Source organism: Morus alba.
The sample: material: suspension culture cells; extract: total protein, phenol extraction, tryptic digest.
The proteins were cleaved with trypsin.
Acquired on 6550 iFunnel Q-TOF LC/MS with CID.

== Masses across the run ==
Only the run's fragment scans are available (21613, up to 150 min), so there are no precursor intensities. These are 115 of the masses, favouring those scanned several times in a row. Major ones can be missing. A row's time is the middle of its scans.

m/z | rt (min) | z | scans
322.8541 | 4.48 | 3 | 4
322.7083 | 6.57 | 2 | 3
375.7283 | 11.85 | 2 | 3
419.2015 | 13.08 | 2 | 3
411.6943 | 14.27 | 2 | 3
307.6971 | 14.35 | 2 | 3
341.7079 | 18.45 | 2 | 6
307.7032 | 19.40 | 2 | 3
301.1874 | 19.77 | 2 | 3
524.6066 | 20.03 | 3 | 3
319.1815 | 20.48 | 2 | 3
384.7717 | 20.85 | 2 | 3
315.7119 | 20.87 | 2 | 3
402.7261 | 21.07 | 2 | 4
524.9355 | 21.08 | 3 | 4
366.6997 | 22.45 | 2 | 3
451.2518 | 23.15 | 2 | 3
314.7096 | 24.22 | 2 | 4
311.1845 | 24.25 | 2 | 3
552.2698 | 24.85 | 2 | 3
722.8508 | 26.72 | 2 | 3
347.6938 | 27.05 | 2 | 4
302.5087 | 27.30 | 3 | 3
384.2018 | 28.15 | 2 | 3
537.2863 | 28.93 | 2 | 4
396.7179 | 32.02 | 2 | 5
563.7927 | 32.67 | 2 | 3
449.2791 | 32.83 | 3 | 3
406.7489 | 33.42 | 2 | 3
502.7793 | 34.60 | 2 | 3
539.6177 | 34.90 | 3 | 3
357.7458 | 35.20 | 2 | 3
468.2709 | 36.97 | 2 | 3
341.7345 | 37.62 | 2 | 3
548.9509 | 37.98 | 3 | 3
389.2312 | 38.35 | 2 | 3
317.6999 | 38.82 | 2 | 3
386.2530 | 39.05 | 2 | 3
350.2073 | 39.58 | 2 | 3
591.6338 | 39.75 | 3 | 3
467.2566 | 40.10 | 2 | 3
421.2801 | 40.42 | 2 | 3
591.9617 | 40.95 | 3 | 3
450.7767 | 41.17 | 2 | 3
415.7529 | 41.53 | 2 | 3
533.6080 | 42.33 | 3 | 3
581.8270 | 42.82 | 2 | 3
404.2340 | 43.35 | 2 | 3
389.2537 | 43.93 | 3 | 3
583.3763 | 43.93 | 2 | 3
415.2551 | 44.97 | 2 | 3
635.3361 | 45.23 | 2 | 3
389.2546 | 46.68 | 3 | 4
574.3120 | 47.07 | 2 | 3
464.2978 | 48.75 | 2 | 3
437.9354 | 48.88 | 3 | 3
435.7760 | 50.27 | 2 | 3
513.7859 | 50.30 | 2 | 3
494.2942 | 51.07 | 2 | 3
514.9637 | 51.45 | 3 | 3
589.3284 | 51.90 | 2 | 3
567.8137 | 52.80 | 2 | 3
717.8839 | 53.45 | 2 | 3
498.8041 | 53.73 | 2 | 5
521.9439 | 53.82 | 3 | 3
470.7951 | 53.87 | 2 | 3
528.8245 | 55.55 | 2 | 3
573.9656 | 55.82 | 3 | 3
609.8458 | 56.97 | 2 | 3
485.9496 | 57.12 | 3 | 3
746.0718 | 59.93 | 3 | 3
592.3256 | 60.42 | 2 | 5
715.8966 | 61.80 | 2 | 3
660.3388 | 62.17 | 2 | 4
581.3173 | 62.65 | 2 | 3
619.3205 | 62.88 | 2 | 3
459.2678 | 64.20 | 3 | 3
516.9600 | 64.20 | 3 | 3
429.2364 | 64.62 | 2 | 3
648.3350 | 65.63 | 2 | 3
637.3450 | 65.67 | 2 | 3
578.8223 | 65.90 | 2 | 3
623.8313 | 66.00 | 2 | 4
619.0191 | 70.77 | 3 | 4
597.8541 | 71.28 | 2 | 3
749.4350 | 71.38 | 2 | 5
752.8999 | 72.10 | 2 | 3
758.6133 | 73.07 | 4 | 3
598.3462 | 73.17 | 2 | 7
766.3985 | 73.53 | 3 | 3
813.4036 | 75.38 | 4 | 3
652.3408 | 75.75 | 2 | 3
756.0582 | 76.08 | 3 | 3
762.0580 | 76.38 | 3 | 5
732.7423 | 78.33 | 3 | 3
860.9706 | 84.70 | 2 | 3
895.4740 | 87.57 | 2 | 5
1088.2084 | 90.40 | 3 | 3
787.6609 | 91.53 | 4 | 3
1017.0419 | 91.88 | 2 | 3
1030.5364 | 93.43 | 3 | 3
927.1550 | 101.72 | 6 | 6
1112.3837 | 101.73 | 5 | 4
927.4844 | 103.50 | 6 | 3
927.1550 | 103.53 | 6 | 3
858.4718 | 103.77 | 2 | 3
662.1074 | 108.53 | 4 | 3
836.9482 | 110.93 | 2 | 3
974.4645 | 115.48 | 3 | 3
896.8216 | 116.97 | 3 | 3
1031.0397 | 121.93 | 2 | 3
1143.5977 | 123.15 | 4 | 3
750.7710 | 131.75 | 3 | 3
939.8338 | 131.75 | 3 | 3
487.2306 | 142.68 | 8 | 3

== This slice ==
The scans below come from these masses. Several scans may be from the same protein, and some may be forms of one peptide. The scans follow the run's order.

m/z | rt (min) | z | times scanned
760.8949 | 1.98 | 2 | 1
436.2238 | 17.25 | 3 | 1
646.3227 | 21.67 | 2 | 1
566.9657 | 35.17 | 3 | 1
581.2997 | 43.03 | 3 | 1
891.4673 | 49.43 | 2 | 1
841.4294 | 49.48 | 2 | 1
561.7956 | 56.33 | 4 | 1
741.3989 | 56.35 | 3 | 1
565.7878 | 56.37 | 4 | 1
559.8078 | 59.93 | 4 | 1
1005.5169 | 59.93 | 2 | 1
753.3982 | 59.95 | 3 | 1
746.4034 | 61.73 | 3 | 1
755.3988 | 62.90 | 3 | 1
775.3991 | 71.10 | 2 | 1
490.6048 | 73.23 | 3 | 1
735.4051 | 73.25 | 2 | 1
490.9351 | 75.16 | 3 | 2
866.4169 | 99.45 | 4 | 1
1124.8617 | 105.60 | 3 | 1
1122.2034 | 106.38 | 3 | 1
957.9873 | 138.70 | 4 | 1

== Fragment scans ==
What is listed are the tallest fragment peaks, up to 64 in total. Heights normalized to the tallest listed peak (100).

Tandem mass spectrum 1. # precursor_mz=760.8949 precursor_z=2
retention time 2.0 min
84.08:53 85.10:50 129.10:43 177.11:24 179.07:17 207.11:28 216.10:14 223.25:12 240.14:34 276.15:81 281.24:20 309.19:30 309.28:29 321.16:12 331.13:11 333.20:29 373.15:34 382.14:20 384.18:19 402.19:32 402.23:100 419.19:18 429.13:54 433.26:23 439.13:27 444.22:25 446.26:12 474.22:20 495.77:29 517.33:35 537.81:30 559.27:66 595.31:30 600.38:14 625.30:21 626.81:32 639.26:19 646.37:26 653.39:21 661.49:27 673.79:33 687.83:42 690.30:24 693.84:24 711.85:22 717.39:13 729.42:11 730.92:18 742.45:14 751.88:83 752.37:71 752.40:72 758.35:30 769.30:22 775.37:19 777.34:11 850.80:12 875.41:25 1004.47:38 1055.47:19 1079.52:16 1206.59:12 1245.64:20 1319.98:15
Identified fragments: 84.08 is K-NH3 immonium | 129.10 is y1-H2O | 276.15 is y2 | 384.18 is b4-H2O | 402.19 is b4 | 474.22 is int(EDKT) | 495.77 is y8(2+) | 517.33 is y4 | 559.27 is b10(2+) | 646.37 is y5 | 687.83 is b12(2+) | 751.88 is parent-H2O(2+) | 752.37 is parent-NH3(2+) | 875.41 is b8
Possible identities: {"VTNSEDKTELKEK": "highly likely"}
From: a variant or close relative of Chalcone synthase 3 (CHS3, A0A0M3STX2, Morus alba)

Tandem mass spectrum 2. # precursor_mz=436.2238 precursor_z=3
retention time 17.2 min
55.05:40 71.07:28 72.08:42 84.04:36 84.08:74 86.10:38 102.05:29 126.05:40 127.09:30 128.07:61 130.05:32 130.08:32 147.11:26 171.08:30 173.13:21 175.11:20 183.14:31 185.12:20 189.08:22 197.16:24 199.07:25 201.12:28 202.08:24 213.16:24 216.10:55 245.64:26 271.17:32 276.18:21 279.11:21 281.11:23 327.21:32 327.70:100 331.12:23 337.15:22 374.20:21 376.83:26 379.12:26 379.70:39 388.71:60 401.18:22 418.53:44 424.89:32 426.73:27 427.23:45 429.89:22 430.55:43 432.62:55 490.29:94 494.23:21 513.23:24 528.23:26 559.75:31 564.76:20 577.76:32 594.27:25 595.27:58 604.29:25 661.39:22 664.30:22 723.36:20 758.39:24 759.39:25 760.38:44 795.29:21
Identified fragments: 72.08 is V immonium | 84.08 is K-NH3 immonium | 86.10 is L/I immonium | 102.05 is E immonium | 130.08 is y1-NH3 | 147.11 is y1 | 173.13 is a2 | 201.12 is b2 | 245.64 is y4(2+) | 379.70 is y6-H2O(2+) | 388.71 is y6(2+) | 430.55 is parent-NH3(3+) | 490.29 is y4 | 513.23 is b5-H2O | 604.29 is y10(2+) | 661.39 is y5 | 758.39 is y6-H2O | 759.39 is y6-NH3
Possible identities: {"VTNSEDK[+43.0058]TELK": "highly likely"}
From: a variant or close relative of Chalcone synthase 3 (CHS3, A0A0M3STX2, Morus alba)

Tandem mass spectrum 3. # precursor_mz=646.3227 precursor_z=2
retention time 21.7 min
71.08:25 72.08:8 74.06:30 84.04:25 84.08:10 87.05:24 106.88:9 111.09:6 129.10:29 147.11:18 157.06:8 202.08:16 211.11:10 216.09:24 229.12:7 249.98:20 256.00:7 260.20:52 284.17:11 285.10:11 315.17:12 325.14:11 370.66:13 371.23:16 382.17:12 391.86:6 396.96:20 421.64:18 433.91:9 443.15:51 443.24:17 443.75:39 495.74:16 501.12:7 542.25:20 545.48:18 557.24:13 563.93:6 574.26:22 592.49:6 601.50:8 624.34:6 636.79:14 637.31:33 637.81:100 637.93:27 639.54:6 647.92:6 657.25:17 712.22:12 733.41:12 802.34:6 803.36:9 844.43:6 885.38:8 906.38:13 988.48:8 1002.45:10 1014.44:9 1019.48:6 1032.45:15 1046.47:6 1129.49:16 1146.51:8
Identified fragments: 72.08 is V immonium | 74.06 is T immonium | 84.04 is E-H2O immonium | 87.05 is N immonium | 147.11 is y1 | 211.11 is b2-H2O | 229.12 is b2 | 260.20 is y2 | 315.17 is a3 | 371.23 is y3-H2O | 637.31 is parent-H2O(2+) | 637.81 is parent-NH3(2+) | 733.41 is y6 | 802.34 is b7 | 844.43 is y7-H2O | 885.38 is b8-H2O | 1014.44 is b9-H2O | 1032.45 is b9
Possible identities: {"[+27.9949]-VTNSEDKTELK": "more likely than not", "VT[+27.9949]NSEDKTELK": "less likely"}
From: a variant or close relative of Chalcone synthase 3 (CHS3, A0A0M3STX2, Morus alba)

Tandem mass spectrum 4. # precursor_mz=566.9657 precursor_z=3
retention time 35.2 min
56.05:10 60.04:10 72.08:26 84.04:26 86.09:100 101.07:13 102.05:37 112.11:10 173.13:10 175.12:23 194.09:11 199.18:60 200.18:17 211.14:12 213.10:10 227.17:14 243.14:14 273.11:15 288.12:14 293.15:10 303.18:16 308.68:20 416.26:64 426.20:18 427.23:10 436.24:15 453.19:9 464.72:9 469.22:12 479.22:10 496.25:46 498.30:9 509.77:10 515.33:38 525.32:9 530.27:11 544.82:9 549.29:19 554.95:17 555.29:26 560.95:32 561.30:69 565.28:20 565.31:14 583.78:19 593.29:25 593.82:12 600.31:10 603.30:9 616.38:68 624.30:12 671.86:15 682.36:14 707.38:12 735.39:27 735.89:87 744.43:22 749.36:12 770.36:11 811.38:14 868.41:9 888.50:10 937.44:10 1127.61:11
Identified fragments: 60.04 is S immonium | 72.08 is V immonium | 84.04 is E-H2O immonium | 86.09 is L/I immonium | 101.07 is Q immonium | 102.05 is E immonium | 175.12 is y1 | 303.18 is y2 | 416.26 is y3 | 436.24 is y8-NH3(2+) | 479.22 is b5-NH3 | 496.25 is b5 | 498.30 is y4-NH3 | 515.33 is y4 | 560.95 is parent-H2O(3+) | 561.30 is parent-NH3(3+) | 565.28 is b6-H2O | 616.38 is y5 | 682.36 is b7 | 744.43 is y6 | 811.38 is b8 | 868.41 is b9 | 888.50 is y8 | 937.44 is b10-H2O
Possible identities: {"APNNVSVEGSQTVIQR": "almost certain"}
From: a variant or close relative of Chalcone synthase 3 (CHS3, A0A0M3STX2, Morus alba)

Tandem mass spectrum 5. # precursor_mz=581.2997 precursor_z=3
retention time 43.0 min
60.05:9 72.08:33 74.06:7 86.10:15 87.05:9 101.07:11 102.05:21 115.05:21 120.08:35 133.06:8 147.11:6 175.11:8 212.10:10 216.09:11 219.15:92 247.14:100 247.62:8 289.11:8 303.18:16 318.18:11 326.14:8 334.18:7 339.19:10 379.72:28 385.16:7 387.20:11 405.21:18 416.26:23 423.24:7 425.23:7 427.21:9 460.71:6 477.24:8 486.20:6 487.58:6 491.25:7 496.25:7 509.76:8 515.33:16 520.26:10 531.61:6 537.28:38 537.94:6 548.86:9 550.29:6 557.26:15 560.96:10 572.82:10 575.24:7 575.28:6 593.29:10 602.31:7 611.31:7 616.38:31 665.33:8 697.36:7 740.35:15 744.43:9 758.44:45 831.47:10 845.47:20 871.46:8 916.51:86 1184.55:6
Relative to scan 4, the neutral mass is about 43.00 Da heavier. Recurring here: that scan's y2, y3, y4, y5 and y6.
Identified fragments: 60.05 is S immonium | 72.08 is V immonium | 74.06 is T immonium | 86.10 is L/I immonium | 87.05 is a1 | 101.07 is Q immonium | 102.05 is E immonium | 115.05 is b1 | 212.10 is b2 | 303.18 is y2 | 326.14 is b3 | 416.26 is y3 | 515.33 is y4 | 550.29 is y10-NH3(2+) | 575.28 is parent-H2O(3+) | 602.31 is y11(2+) | 611.31 is int(PNNVSV) | 616.38 is y5 | 744.43 is y6 | 831.47 is y7 | 871.46 is y8-NH3
Possible identities: {"[+43.0058]-APNNVSVEGSQTVIQR": "highly likely"}
From: a variant or close relative of Chalcone synthase 3 (CHS3, A0A0M3STX2, Morus alba)

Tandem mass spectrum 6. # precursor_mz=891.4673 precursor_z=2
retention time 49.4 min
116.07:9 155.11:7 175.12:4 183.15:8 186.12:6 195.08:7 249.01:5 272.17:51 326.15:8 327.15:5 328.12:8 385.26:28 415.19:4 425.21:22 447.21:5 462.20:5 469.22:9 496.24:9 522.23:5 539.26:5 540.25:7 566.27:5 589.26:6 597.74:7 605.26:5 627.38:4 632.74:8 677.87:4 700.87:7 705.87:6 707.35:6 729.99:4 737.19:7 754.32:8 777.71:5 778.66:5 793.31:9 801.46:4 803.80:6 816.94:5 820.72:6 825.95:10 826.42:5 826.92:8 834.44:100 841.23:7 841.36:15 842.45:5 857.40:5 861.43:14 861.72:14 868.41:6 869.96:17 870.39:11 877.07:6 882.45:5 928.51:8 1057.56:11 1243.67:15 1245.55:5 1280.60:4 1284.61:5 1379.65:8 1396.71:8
Identified fragments: 175.12 is y1 | 272.17 is y2 | 326.15 is b3 | 385.26 is y3 | 522.23 is b5-NH3 | 539.26 is b5 | 707.35 is b7-H2O | 825.95 is y15-NH3(2+) | 834.44 is y15(2+) | 882.45 is parent-H2O(2+) | 928.51 is y8 | 1057.56 is y9 | 1243.67 is y11 | 1280.60 is b12-H2O | 1379.65 is b13-H2O
Possible identities: {"[+43.0058]-APNNVSVEQSQTVIPR": "highly likely"}
From: a variant or close relative of Chalcone synthase 3 (CHS3, A0A0M3STX2, Morus alba)

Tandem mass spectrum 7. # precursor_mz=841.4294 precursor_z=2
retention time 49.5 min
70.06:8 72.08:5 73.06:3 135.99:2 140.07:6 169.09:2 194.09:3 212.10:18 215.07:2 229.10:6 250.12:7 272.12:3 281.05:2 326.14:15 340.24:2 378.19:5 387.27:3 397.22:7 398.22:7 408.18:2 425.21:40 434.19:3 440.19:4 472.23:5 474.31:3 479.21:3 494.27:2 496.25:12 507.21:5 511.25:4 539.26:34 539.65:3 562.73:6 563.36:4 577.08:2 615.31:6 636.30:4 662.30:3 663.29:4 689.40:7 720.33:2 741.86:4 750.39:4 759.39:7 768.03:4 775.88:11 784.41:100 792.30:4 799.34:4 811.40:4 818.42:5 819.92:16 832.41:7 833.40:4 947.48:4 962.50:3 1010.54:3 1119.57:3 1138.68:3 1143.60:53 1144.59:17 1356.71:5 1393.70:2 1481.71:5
Identified fragments: 70.06 is P immonium | 72.08 is V immonium | 194.09 is b2-H2O | 212.10 is b2 | 326.14 is b3 | 387.27 is y3 | 425.21 is int(PNNV) | 440.19 is b4 | 474.31 is y4 | 539.26 is b5 | 636.30 is b6 | 689.40 is y6 | 784.41 is y14(2+) | 832.41 is parent-H2O(2+) | 947.48 is y8 | 1143.60 is y10 | 1356.71 is y12
Possible identities: {"[+43.0058]-APNNVPVEESQSVIR": "highly likely"}
From: a variant or close relative of Chalcone synthase 3 (CHS3, A0A0M3STX2, Morus alba)

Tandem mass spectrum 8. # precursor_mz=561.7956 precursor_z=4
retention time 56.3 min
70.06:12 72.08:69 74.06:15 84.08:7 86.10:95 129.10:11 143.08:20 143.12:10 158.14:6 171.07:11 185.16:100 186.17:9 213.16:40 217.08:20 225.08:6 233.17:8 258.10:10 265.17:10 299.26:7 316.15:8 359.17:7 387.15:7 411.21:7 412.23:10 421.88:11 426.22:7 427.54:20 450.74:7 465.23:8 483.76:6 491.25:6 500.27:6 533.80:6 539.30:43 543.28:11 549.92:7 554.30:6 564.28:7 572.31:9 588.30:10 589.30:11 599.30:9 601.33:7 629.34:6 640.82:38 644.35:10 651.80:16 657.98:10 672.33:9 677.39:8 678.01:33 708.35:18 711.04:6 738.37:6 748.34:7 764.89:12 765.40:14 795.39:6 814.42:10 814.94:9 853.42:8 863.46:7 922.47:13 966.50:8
Identified fragments: 70.06 is P immonium | 72.08 is V immonium | 74.06 is T immonium | 86.10 is L/I immonium | 185.16 is a2 | 186.17 is a2+i | 213.16 is b2 | 217.08 is int(SE) | 316.15 is int(SEV) | 539.30 is y5 | 543.28 is y15(3+) | 599.30 is b6-H2O | 651.80 is y12(2+) | 678.01 is y19(3+) | 708.35 is y13(2+) | 711.04 is y20(3+) | 764.89 is y14(2+) | 814.42 is y15(2+) | 922.47 is y17(2+)
Possible identities: {"LVSTSEVILPNSENTVGGHLR with a sodium ion in place of a proton (+21.982 Da); the site is not settled": "about even"}
From: a variant or close relative of Chalcone synthase 3 (CHS3, A0A0M3STX2, Morus alba), if the peptide is right

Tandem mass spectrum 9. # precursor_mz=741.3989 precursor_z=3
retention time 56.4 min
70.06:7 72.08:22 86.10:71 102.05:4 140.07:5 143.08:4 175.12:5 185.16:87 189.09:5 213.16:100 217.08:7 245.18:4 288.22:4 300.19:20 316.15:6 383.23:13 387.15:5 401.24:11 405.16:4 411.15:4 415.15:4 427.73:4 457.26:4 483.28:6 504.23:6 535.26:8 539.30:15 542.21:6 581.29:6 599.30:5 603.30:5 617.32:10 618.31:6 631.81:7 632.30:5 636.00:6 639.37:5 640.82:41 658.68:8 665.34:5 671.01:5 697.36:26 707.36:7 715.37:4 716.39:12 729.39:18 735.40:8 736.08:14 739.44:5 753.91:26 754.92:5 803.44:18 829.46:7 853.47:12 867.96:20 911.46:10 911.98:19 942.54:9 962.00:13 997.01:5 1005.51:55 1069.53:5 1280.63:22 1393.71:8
Identified fragments: 70.06 is P immonium | 72.08 is V immonium | 86.10 is L/I immonium | 175.12 is y1 | 185.16 is a2 | 189.09 is int(ST) | 213.16 is b2 | 300.19 is b3 | 316.15 is int(SEV) | 383.23 is b4-H2O | 401.24 is b4 | 405.16 is int(STSE) | 535.26 is y10(2+) | 539.30 is y5 | 599.30 is b6-H2O | 617.32 is b6 | 631.81 is y12-H2O(2+) | 632.30 is y12-NH3(2+) | 640.82 is y12(2+) | 697.36 is y13(2+) | 716.39 is b7 | 735.40 is parent-H2O(3+) | 753.91 is y14(2+) | 803.44 is y15(2+) | 829.46 is b8 | 853.47 is y8 | 867.96 is y16(2+) | 911.46 is y17(2+) | 942.54 is b9 | 962.00 is y18(2+) | 997.01 is y19-NH3(2+) | 1005.51 is y19(2+) | 1069.53 is y10 | 1280.63 is y12 | 1393.71 is y13
Possible identities: {"LVSTSEVILPNSENTVGGHLR": "almost certain"}
From: a variant or close relative of Chalcone synthase 3 (CHS3, A0A0M3STX2, Morus alba)

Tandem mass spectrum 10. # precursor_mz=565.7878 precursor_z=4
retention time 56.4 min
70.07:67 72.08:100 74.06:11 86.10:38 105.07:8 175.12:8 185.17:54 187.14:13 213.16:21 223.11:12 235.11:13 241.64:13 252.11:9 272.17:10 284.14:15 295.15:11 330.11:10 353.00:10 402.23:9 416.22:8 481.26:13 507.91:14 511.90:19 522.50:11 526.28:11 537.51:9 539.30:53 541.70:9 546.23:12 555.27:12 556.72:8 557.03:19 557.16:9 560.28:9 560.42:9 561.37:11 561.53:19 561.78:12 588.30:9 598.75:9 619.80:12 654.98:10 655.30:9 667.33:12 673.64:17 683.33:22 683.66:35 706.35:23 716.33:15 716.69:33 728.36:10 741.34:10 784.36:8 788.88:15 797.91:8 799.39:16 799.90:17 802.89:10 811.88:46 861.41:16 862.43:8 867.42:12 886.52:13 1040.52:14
Identified fragments: no ion series assigned
Possible identities: no confident match

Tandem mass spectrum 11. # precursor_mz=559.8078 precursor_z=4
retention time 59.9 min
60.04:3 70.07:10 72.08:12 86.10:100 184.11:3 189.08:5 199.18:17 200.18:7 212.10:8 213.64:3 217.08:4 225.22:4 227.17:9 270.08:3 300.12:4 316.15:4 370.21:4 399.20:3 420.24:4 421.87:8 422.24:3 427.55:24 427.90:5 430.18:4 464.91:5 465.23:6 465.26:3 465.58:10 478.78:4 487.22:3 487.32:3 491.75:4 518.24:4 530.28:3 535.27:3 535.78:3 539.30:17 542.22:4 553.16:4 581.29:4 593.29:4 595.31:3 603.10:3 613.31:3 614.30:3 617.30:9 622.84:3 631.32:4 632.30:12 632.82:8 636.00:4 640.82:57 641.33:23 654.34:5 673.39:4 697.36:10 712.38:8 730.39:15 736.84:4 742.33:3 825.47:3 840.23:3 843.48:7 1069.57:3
Identified fragments: 60.04 is S immonium | 70.07 is P immonium | 72.08 is V immonium | 86.10 is L/I immonium | 184.11 is int(PN-CO) | 199.18 is a2 | 212.10 is int(PN) | 227.17 is b2 | 316.15 is int(SEV) | 370.21 is y7(2+) | 427.55 is y12(3+) | 465.23 is y13(3+) | 465.26 is y4-NH3 | 491.75 is y9(2+) | 535.27 is y10(2+) | 535.78 is y10(2+)+i | 539.30 is y5 | 542.22 is int(PNSEN) | 613.31 is b6-H2O | 631.32 is b6 | 632.30 is y12-NH3(2+) | 640.82 is y12(2+) | 697.36 is y13(2+) | 712.38 is b7-H2O | 730.39 is b7 | 825.47 is b8-H2O | 843.48 is b8
Possible identities: {"LISTSEVILPNSENTVGGHLR": "highly likely"}
From: a variant or close relative of Chalcone synthase 3 (CHS3, A0A0M3STX2, Morus alba)

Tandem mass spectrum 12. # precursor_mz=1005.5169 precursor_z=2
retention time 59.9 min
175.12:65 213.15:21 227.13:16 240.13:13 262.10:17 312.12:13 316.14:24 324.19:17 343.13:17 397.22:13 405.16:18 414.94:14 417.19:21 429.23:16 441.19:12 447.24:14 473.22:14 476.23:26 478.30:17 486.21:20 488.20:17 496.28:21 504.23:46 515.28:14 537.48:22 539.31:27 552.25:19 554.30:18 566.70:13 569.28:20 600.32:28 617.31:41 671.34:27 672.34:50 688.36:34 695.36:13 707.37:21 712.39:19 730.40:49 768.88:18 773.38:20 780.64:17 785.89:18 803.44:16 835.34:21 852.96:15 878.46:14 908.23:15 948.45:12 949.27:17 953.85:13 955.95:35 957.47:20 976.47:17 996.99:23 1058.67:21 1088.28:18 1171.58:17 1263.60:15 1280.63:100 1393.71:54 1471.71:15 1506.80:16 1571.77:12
Relative to scan 9, the neutral mass is about 212.16 Da lighter. The peaks in common include that scan's y1, y5, y12, y13 and y15(2+). Shifted by that mass: that scan's b6 to 405.16 (b4 here), b7 to 504.23 (b5 here), b8 to 617.31 (b6 here), b9 to 730.40 (b7 here).
Identified fragments: 175.12 is y1 | 405.16 is b4 | 429.23 is int(SEVI) | 476.23 is a5 | 486.21 is b5-H2O | 504.23 is b5 | 539.31 is y5 | 617.31 is b6 | 688.36 is y13-H2O(2+) | 712.39 is b7-H2O | 730.40 is b7 | 803.44 is y15(2+) | 996.99 is parent-NH3(2+) | 1263.60 is y12-NH3 | 1280.63 is y12 | 1393.71 is y13 | 1471.71 is b14 | 1506.80 is y14
Possible identities: {"STSEVILPNSENTVGGHLR": "highly likely"}
From: a variant or close relative of Chalcone synthase 3 (CHS3, A0A0M3STX2, Morus alba)

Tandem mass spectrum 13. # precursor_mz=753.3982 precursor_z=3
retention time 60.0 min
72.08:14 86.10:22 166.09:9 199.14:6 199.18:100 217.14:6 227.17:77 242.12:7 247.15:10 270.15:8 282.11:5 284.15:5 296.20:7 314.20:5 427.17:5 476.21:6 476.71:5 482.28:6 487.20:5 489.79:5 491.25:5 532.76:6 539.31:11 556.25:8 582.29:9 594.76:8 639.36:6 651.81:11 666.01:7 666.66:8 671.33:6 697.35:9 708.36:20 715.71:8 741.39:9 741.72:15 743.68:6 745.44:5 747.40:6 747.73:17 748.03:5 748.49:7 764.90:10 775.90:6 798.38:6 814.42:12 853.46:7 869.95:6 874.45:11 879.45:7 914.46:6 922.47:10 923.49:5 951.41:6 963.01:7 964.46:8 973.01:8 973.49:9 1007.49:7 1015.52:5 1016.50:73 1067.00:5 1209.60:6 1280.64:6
Identified fragments: no ion series assigned
Possible identities: unknown

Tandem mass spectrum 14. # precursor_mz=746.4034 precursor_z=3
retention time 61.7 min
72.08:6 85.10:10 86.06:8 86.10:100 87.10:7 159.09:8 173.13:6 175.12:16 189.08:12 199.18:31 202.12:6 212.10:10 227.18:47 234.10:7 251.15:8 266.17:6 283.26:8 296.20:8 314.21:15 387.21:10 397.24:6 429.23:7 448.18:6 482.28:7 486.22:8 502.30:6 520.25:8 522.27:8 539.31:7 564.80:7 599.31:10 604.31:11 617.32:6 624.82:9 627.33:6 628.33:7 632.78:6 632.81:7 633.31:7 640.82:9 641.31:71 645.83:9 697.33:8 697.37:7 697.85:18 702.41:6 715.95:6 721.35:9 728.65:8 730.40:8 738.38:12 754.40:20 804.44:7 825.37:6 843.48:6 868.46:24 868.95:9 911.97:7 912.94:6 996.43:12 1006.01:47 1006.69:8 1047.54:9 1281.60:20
Relative to scan 11, this peptide measures about 0.99 Da heavier. Recurring here: scan 11's b2, b7, b8 and y5. Moved by the same mass, divided by the ion's charge: scan 11's y12(2+) to 641.31, y13(2+) to 697.85.
Identified fragments: 72.08 is V immonium | 86.10 is L/I immonium | 87.10 is L/I immonium+i | 175.12 is y1 | 199.18 is a2 | 212.10 is int(PN) | 227.18 is b2 | 296.20 is b3-H2O | 314.21 is b3 | 397.24 is b4-H2O | 429.23 is int(SEVI) | 482.28 is y4 | 522.27 is y5-NH3 | 539.31 is y5 | 641.31 is y12(2+) | 697.85 is y13(2+) | 702.41 is a7 | 730.40 is b7 | 754.40 is y14(2+) | 843.48 is b8 | 868.46 is y16(2+) | 911.97 is y17(2+) | 1006.01 is y19(2+) | 1281.60 is y12
Possible identities: {"LISTSEVILPNSEN[+0.9840]TVGGHLR": "about even", "LISTSEVILPN[+0.9840]SENTVGGHLR": "less likely"}
From: a variant or close relative of Chalcone synthase 3 (CHS3, A0A0M3STX2, Morus alba)

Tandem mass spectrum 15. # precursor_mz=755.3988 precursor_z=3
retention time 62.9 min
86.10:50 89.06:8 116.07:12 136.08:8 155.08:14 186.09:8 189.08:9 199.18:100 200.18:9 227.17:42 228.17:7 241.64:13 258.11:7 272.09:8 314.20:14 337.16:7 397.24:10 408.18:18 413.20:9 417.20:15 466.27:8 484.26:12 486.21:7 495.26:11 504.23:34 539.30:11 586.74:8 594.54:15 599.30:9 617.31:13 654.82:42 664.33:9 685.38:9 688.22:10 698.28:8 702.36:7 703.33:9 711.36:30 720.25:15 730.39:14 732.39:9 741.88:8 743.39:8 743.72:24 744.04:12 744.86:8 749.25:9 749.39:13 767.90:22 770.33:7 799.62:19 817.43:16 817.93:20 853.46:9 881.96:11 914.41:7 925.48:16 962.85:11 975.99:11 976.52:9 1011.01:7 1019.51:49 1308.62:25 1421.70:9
Against scan 11, the neutral mass is about 27.97 Da heavier. Shared peaks include that scan's b2, b7 and y5. Shifted by that mass, divided by the ion's charge: that scan's y12(2+) to 654.82, y13(2+) to 711.36.
Identified fragments: 86.10 is L/I immonium | 189.08 is int(ST) | 199.18 is a2 | 227.17 is b2 | 241.64 is y4(2+) | 314.20 is b3 | 397.24 is b4-H2O | 417.20 is int(TSEV) | 539.30 is y5 | 654.82 is y12(2+) | 702.36 is y13-H2O(2+) | 711.36 is y13(2+) | 730.39 is b7 | 749.39 is parent-H2O(3+) | 767.90 is y14(2+) | 817.43 is y15(2+) | 817.93 is y15(2+)+i | 853.46 is y8 | 881.96 is y16(2+) | 925.48 is y17(2+) | 975.99 is y18(2+) | 1011.01 is y19-NH3(2+) | 1019.51 is y19(2+) | 1308.62 is y12 | 1421.70 is y13
Possible identities: {"LISTSEVILPNS[+27.9949]ENTVGGHLR": "more likely than not"}
From: a variant or close relative of Chalcone synthase 3 (CHS3, A0A0M3STX2, Morus alba), if the peptide is right

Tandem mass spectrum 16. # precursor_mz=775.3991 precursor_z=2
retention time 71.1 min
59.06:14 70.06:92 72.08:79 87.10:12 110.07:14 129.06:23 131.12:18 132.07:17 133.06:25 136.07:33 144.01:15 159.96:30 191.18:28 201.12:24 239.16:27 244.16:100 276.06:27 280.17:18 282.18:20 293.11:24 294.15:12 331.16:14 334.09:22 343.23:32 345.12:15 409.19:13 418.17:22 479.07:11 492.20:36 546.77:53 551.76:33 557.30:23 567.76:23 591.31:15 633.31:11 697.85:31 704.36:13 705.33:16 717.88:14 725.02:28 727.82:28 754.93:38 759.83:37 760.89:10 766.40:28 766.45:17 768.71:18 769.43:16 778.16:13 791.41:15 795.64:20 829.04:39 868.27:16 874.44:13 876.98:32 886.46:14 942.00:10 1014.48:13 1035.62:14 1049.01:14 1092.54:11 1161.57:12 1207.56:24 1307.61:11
Identified fragments: no ion series assigned
Possible identities: not identified

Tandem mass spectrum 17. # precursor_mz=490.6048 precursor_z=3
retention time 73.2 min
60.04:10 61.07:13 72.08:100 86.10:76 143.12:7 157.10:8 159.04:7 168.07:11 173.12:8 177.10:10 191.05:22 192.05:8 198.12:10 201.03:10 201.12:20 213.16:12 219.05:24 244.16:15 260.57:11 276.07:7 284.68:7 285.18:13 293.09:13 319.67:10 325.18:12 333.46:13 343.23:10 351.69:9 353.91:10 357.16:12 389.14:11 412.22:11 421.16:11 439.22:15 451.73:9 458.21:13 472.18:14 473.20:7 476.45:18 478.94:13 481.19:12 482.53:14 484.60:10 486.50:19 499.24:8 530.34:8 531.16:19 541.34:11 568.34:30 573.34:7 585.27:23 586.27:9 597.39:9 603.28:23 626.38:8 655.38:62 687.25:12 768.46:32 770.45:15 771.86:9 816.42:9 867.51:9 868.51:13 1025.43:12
Identified fragments: 60.04 is S immonium | 72.08 is V immonium | 86.10 is L/I immonium | 191.05 is a2 | 192.05 is a2+i | 219.05 is b2 | 244.16 is y2 | 276.07 is b3 | 284.68 is y5(2+) | 319.67 is y6-NH3(2+) | 343.23 is y3 | 472.18 is b5-H2O | 484.60 is parent-H2O(3+) | 541.34 is y10(2+) | 568.34 is y5 | 585.27 is b6-H2O | 603.28 is b6 | 626.38 is y12(2+) | 655.38 is y6 | 768.46 is y7
Possible identities: {"DCGLTIVLSPQVPK": "almost certain"}
From: a variant or close relative of Chalcone synthase 3 (CHS3, A0A0M3STX2, Morus alba)

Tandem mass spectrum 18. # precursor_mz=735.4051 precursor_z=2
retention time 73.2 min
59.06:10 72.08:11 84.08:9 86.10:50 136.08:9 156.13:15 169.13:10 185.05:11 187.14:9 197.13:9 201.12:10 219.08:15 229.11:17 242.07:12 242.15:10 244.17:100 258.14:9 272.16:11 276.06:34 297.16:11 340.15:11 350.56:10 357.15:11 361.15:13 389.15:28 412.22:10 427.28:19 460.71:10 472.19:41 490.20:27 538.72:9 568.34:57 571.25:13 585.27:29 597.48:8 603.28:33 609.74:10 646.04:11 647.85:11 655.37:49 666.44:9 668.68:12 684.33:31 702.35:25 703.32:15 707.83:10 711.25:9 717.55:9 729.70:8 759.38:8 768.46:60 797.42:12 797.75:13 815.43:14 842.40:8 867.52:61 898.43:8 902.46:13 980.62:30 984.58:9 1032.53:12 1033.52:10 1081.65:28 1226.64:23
Same neutral mass as scan 17, in a different charge state and at about the same time. The peaks in common include that scan's b3, b6, y2, y5, y6 and y7.
Identified fragments: 72.08 is V immonium | 84.08 is K-NH3 immonium | 86.10 is L/I immonium | 197.13 is int(VP) | 244.17 is y2 | 272.16 is int(GLT) | 276.06 is b3 | 361.15 is a4 | 389.15 is b4 | 412.22 is int(SPQV) | 472.19 is b5-H2O | 490.20 is b5 | 568.34 is y5 | 585.27 is b6-H2O | 603.28 is b6 | 655.37 is y6 | 684.33 is b7-H2O | 702.35 is b7 | 768.46 is y7 | 797.42 is b8-H2O | 815.43 is b8 | 867.52 is y8 | 902.46 is b9 | 980.62 is y9 | 1081.65 is y10 | 1226.64 is b12
Possible identities: {"DCGLTIVLSPQVPK": "almost certain"}
From: a variant or close relative of Chalcone synthase 3 (CHS3, A0A0M3STX2, Morus alba)

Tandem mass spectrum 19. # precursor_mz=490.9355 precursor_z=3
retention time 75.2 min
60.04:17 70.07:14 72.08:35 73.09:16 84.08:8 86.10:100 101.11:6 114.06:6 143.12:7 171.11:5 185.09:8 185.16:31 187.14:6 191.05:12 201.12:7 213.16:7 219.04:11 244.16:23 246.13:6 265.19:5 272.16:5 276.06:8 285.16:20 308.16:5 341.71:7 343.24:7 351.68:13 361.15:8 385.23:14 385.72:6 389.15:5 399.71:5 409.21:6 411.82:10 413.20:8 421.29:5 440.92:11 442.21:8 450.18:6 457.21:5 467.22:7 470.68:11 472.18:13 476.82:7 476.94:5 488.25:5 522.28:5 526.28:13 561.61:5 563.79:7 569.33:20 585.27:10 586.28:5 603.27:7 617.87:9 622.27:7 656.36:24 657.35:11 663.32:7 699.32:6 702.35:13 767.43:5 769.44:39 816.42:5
Identified fragments: 60.04 is S immonium | 70.07 is P immonium | 72.08 is V immonium | 86.10 is L/I immonium | 101.11 is K immonium | 171.11 is int(GL) | 185.09 is int(SP) | 185.16 is int(IV-CO) | 191.05 is a2 | 201.12 is int(LS) | 213.16 is int(IV) | 219.04 is b2 | 244.16 is y2 | 272.16 is int(GLT) | 276.06 is b3 | 285.16 is y5(2+) | 343.24 is y3 | 361.15 is a4 | 385.23 is y7(2+) | 389.15 is b4 | 413.20 is int(SPEV) | 472.18 is b5-H2O | 569.33 is y5 | 585.27 is b6-H2O | 603.27 is b6 | 617.87 is y12-H2O(2+) | 656.36 is y6 | 702.35 is b7 | 769.44 is y7
Possible identities: {"DCGLTIVLSPEVPK": "almost certain"}
From: a variant or close relative of Chalcone synthase 3 (CHS3, A0A0M3STX2, Morus alba)

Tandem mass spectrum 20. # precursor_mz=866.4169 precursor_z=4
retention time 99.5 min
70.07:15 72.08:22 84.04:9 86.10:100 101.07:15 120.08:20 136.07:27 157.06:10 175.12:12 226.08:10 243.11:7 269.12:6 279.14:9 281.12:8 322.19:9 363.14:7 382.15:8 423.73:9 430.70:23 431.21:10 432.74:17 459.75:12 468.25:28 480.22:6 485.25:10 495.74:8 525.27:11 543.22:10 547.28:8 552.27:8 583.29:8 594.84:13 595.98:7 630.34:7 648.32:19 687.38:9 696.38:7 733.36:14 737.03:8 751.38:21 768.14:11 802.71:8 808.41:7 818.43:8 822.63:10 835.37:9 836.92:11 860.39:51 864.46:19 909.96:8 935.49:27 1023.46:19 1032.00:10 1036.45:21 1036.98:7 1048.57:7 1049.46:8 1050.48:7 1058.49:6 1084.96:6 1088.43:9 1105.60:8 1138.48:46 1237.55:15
Identified fragments: 70.07 is P immonium | 72.08 is V immonium | 86.10 is L/I immonium | 101.07 is Q immonium | 120.08 is F immonium | 136.07 is Y immonium | 175.12 is y1 | 243.11 is int(NQ) | 322.19 is y2 | 363.14 is b4-H2O | 423.73 is b9-H2O(2+) | 430.70 is y6(2+) | 432.74 is b9(2+) | 468.25 is b10(2+) | 480.22 is b5 | 485.25 is y3 | 630.34 is b14-H2O(2+) | 648.32 is y4 | 696.38 is b15(2+) | 733.36 is b8-H2O | 751.38 is b8 | 836.92 is b18-NH3(2+) | 860.39 is y6 | 864.46 is b9 | 909.96 is b19-H2O(2+) | 935.49 is b10 | 1023.46 is y7 | 1036.45 is y16(2+) | 1048.57 is b11 | 1084.96 is y17-NH3(2+) | 1105.60 is b12 | 1138.48 is y8 | 1237.55 is y9
Possible identities: {"GGHEVASILAIGTANPSNFFNQVDYPDYYFR": "almost certain"}
From: a variant or close relative of Chalcone synthase 3 (CHS3, A0A0M3STX2, Morus alba)

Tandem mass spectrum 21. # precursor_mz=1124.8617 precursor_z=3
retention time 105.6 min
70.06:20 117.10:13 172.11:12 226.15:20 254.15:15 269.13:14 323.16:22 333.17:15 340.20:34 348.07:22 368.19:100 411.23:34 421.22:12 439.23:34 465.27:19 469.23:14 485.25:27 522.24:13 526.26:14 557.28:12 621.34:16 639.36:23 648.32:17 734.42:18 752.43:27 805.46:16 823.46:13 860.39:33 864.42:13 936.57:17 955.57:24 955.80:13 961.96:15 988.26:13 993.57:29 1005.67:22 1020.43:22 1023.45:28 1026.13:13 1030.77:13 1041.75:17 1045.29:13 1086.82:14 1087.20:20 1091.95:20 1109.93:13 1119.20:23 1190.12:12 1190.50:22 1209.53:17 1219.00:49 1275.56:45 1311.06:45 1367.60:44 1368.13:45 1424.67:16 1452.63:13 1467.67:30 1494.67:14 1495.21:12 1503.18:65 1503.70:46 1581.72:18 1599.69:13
Identified fragments: 70.06 is P immonium | 254.15 is int(PGV) | 269.13 is b4 | 340.20 is a5 | 368.19 is b5 | 411.23 is a6 | 421.22 is b6-H2O | 439.23 is b6 | 485.25 is y3 | 526.26 is b7 | 621.34 is b8-H2O | 639.36 is b8 | 648.32 is y4 | 734.42 is b9-H2O | 752.43 is b9 | 805.46 is b10-H2O | 823.46 is b10 | 860.39 is y6 | 936.57 is b11 | 993.57 is b12 | 1023.45 is y7 | 1119.20 is parent-NH3(3+) | 1190.50 is y19(2+) | 1209.53 is y9 | 1219.00 is y20(2+) | 1275.56 is y21(2+) | 1311.06 is y22(2+) | 1367.60 is y23(2+) | 1467.67 is y25(2+) | 1494.67 is y26-NH3(2+) | 1503.18 is y26(2+)
Possible identities: {"GGPGVASILAIGTANPDNFFNQADYPDYYFR + a sodium ion in place of a proton (+21.982 Da) (site open)": "about even"}
From: a variant or close relative of Chalcone synthase 3 (CHS3, A0A0M3STX2, Morus alba), if the peptide is right

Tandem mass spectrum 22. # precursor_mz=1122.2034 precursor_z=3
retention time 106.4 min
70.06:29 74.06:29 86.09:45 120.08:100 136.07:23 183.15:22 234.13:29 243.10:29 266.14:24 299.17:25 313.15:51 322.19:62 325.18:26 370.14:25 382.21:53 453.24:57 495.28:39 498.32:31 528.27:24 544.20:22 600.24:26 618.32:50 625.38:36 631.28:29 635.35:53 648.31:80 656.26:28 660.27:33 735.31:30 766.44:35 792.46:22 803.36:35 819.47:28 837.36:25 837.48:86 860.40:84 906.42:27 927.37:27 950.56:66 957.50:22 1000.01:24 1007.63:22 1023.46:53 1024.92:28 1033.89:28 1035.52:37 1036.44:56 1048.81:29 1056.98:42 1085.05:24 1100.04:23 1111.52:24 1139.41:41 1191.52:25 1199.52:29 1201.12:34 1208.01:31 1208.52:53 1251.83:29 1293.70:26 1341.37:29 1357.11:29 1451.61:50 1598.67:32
Identified fragments: 70.06 is P immonium | 74.06 is T immonium | 86.09 is L/I immonium | 120.08 is F immonium | 136.07 is Y immonium | 322.19 is y2 | 382.21 is b5 | 453.24 is b6 | 631.28 is y4-NH3 | 635.35 is b8-H2O | 648.31 is y4 | 766.44 is b9 | 819.47 is b10-H2O | 837.48 is b10 | 860.40 is y6 | 950.56 is b11 | 1023.46 is y7 | 1036.44 is y16(2+) | 1191.52 is y9-H2O | 1199.52 is y20-NH3(2+) | 1208.01 is y20(2+) | 1208.52 is y20(2+)+i | 1293.70 is b15 | 1451.61 is y11 | 1598.67 is y12
Possible identities: {"GGPAVASILAIGTANPDNFFNQADYPDYYFR": "highly likely"}
From: a variant or close relative of Chalcone synthase 3 (CHS3, A0A0M3STX2, Morus alba)

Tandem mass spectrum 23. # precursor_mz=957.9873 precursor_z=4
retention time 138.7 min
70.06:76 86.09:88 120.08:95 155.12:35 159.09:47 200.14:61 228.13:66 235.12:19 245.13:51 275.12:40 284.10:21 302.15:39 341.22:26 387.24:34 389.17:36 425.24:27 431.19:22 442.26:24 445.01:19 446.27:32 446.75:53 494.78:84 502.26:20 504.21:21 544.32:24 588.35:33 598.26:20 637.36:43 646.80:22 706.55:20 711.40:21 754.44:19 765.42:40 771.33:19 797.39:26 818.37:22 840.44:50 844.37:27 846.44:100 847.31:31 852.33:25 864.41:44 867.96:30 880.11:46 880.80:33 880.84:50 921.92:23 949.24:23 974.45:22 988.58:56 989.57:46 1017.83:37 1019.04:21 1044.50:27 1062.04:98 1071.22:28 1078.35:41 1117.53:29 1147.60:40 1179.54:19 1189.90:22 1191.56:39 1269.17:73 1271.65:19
Identified fragments: 70.06 is P immonium | 86.09 is L/I immonium | 120.08 is F immonium | 159.09 is W immonium | 200.14 is a2 | 228.13 is b2 | 235.12 is int(PH) | 245.13 is int(PF) | 302.15 is int(PFG) | 341.22 is b3 | 425.24 is y12(3+) | 442.26 is b4 | 446.27 is y9(2+) | 494.78 is y10(2+) | 504.21 is int(TC[+57.0215]LE) | 544.32 is y11(2+) | 637.36 is y12(2+) | 754.44 is y8 | 846.44 is y23(3+) | 867.96 is y16(2+) | 988.58 is y10 | 1044.50 is b9 | 1062.04 is y19(2+) | 1191.56 is b10 | 1269.17 is y23(2+)
Possible identities: {"NILTC[+57.0215]LEEAFTPFGISDWNSLFWVPHPGGAAILR": "highly likely"}
From: a variant or close relative of Chalcone synthase 3 (CHS3, A0A0M3STX2, Morus alba)

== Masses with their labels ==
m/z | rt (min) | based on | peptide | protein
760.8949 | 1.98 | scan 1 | VTNSEDKTELKEK | a variant or close relative of CHS3
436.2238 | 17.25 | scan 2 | VTNSEDK[+43.0058]TELK | a variant or close relative of CHS3
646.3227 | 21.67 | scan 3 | [+27.9949]-VTNSEDKTELK (site uncertain) | a variant or close relative of CHS3
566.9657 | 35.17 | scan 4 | APNNVSVEGSQTVIQR | a variant or close relative of CHS3
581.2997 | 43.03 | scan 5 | [+43.0058]-APNNVSVEGSQTVIQR | a variant or close relative of CHS3
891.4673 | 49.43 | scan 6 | [+43.0058]-APNNVSVEQSQTVIPR | a variant or close relative of CHS3
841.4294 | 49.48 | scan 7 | [+43.0058]-APNNVPVEESQSVIR | a variant or close relative of CHS3
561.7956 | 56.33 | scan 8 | LVSTSEVILPNSENTVGGHLR with a sodium ion in place of a proton (+21.982 Da); the site is not settled (only a guess) | a variant or close relative of CHS3, if the peptide is right
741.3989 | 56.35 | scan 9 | LVSTSEVILPNSENTVGGHLR | a variant or close relative of CHS3
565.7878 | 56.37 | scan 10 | unknown | -
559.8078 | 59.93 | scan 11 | LISTSEVILPNSENTVGGHLR | a variant or close relative of CHS3
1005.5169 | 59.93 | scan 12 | STSEVILPNSENTVGGHLR | a variant or close relative of CHS3
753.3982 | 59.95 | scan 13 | unknown | -
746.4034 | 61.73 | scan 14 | LISTSEVILPNSEN[+0.9840]TVGGHLR (site uncertain) | a variant or close relative of CHS3
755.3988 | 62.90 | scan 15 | LISTSEVILPNS[+27.9949]ENTVGGHLR (uncertain) | a variant or close relative of CHS3, if the peptide is right
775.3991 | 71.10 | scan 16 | unknown | -
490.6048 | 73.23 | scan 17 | DCGLTIVLSPQVPK | a variant or close relative of CHS3
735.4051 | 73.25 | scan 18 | DCGLTIVLSPQVPK | a variant or close relative of CHS3
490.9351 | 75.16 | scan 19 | DCGLTIVLSPEVPK | a variant or close relative of CHS3
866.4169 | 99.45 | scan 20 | GGHEVASILAIGTANPSNFFNQVDYPDYYFR | a variant or close relative of CHS3
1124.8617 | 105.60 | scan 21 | GGPGVASILAIGTANPDNFFNQADYPDYYFR + a sodium ion in place of a proton (+21.982 Da) (site open) (only a guess) | a variant or close relative of CHS3, if the peptide is right
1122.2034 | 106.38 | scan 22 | GGPAVASILAIGTANPDNFFNQADYPDYYFR | a variant or close relative of CHS3
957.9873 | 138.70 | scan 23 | NILTC[+57.0215]LEEAFTPFGISDWNSLFWVPHPGGAAILR | a variant or close relative of CHS3

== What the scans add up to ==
- Scans 1, 2, 3, 4, 5, 6, 7, 9, 11, 12, 14, 17, 18, 19, 20, 22 and 23: 13 peptides of Chalcone synthase 3 (CHS3, A0A0M3STX2, Morus alba) or of its close relatives. Scans 8, 15 and 21 may belong here too.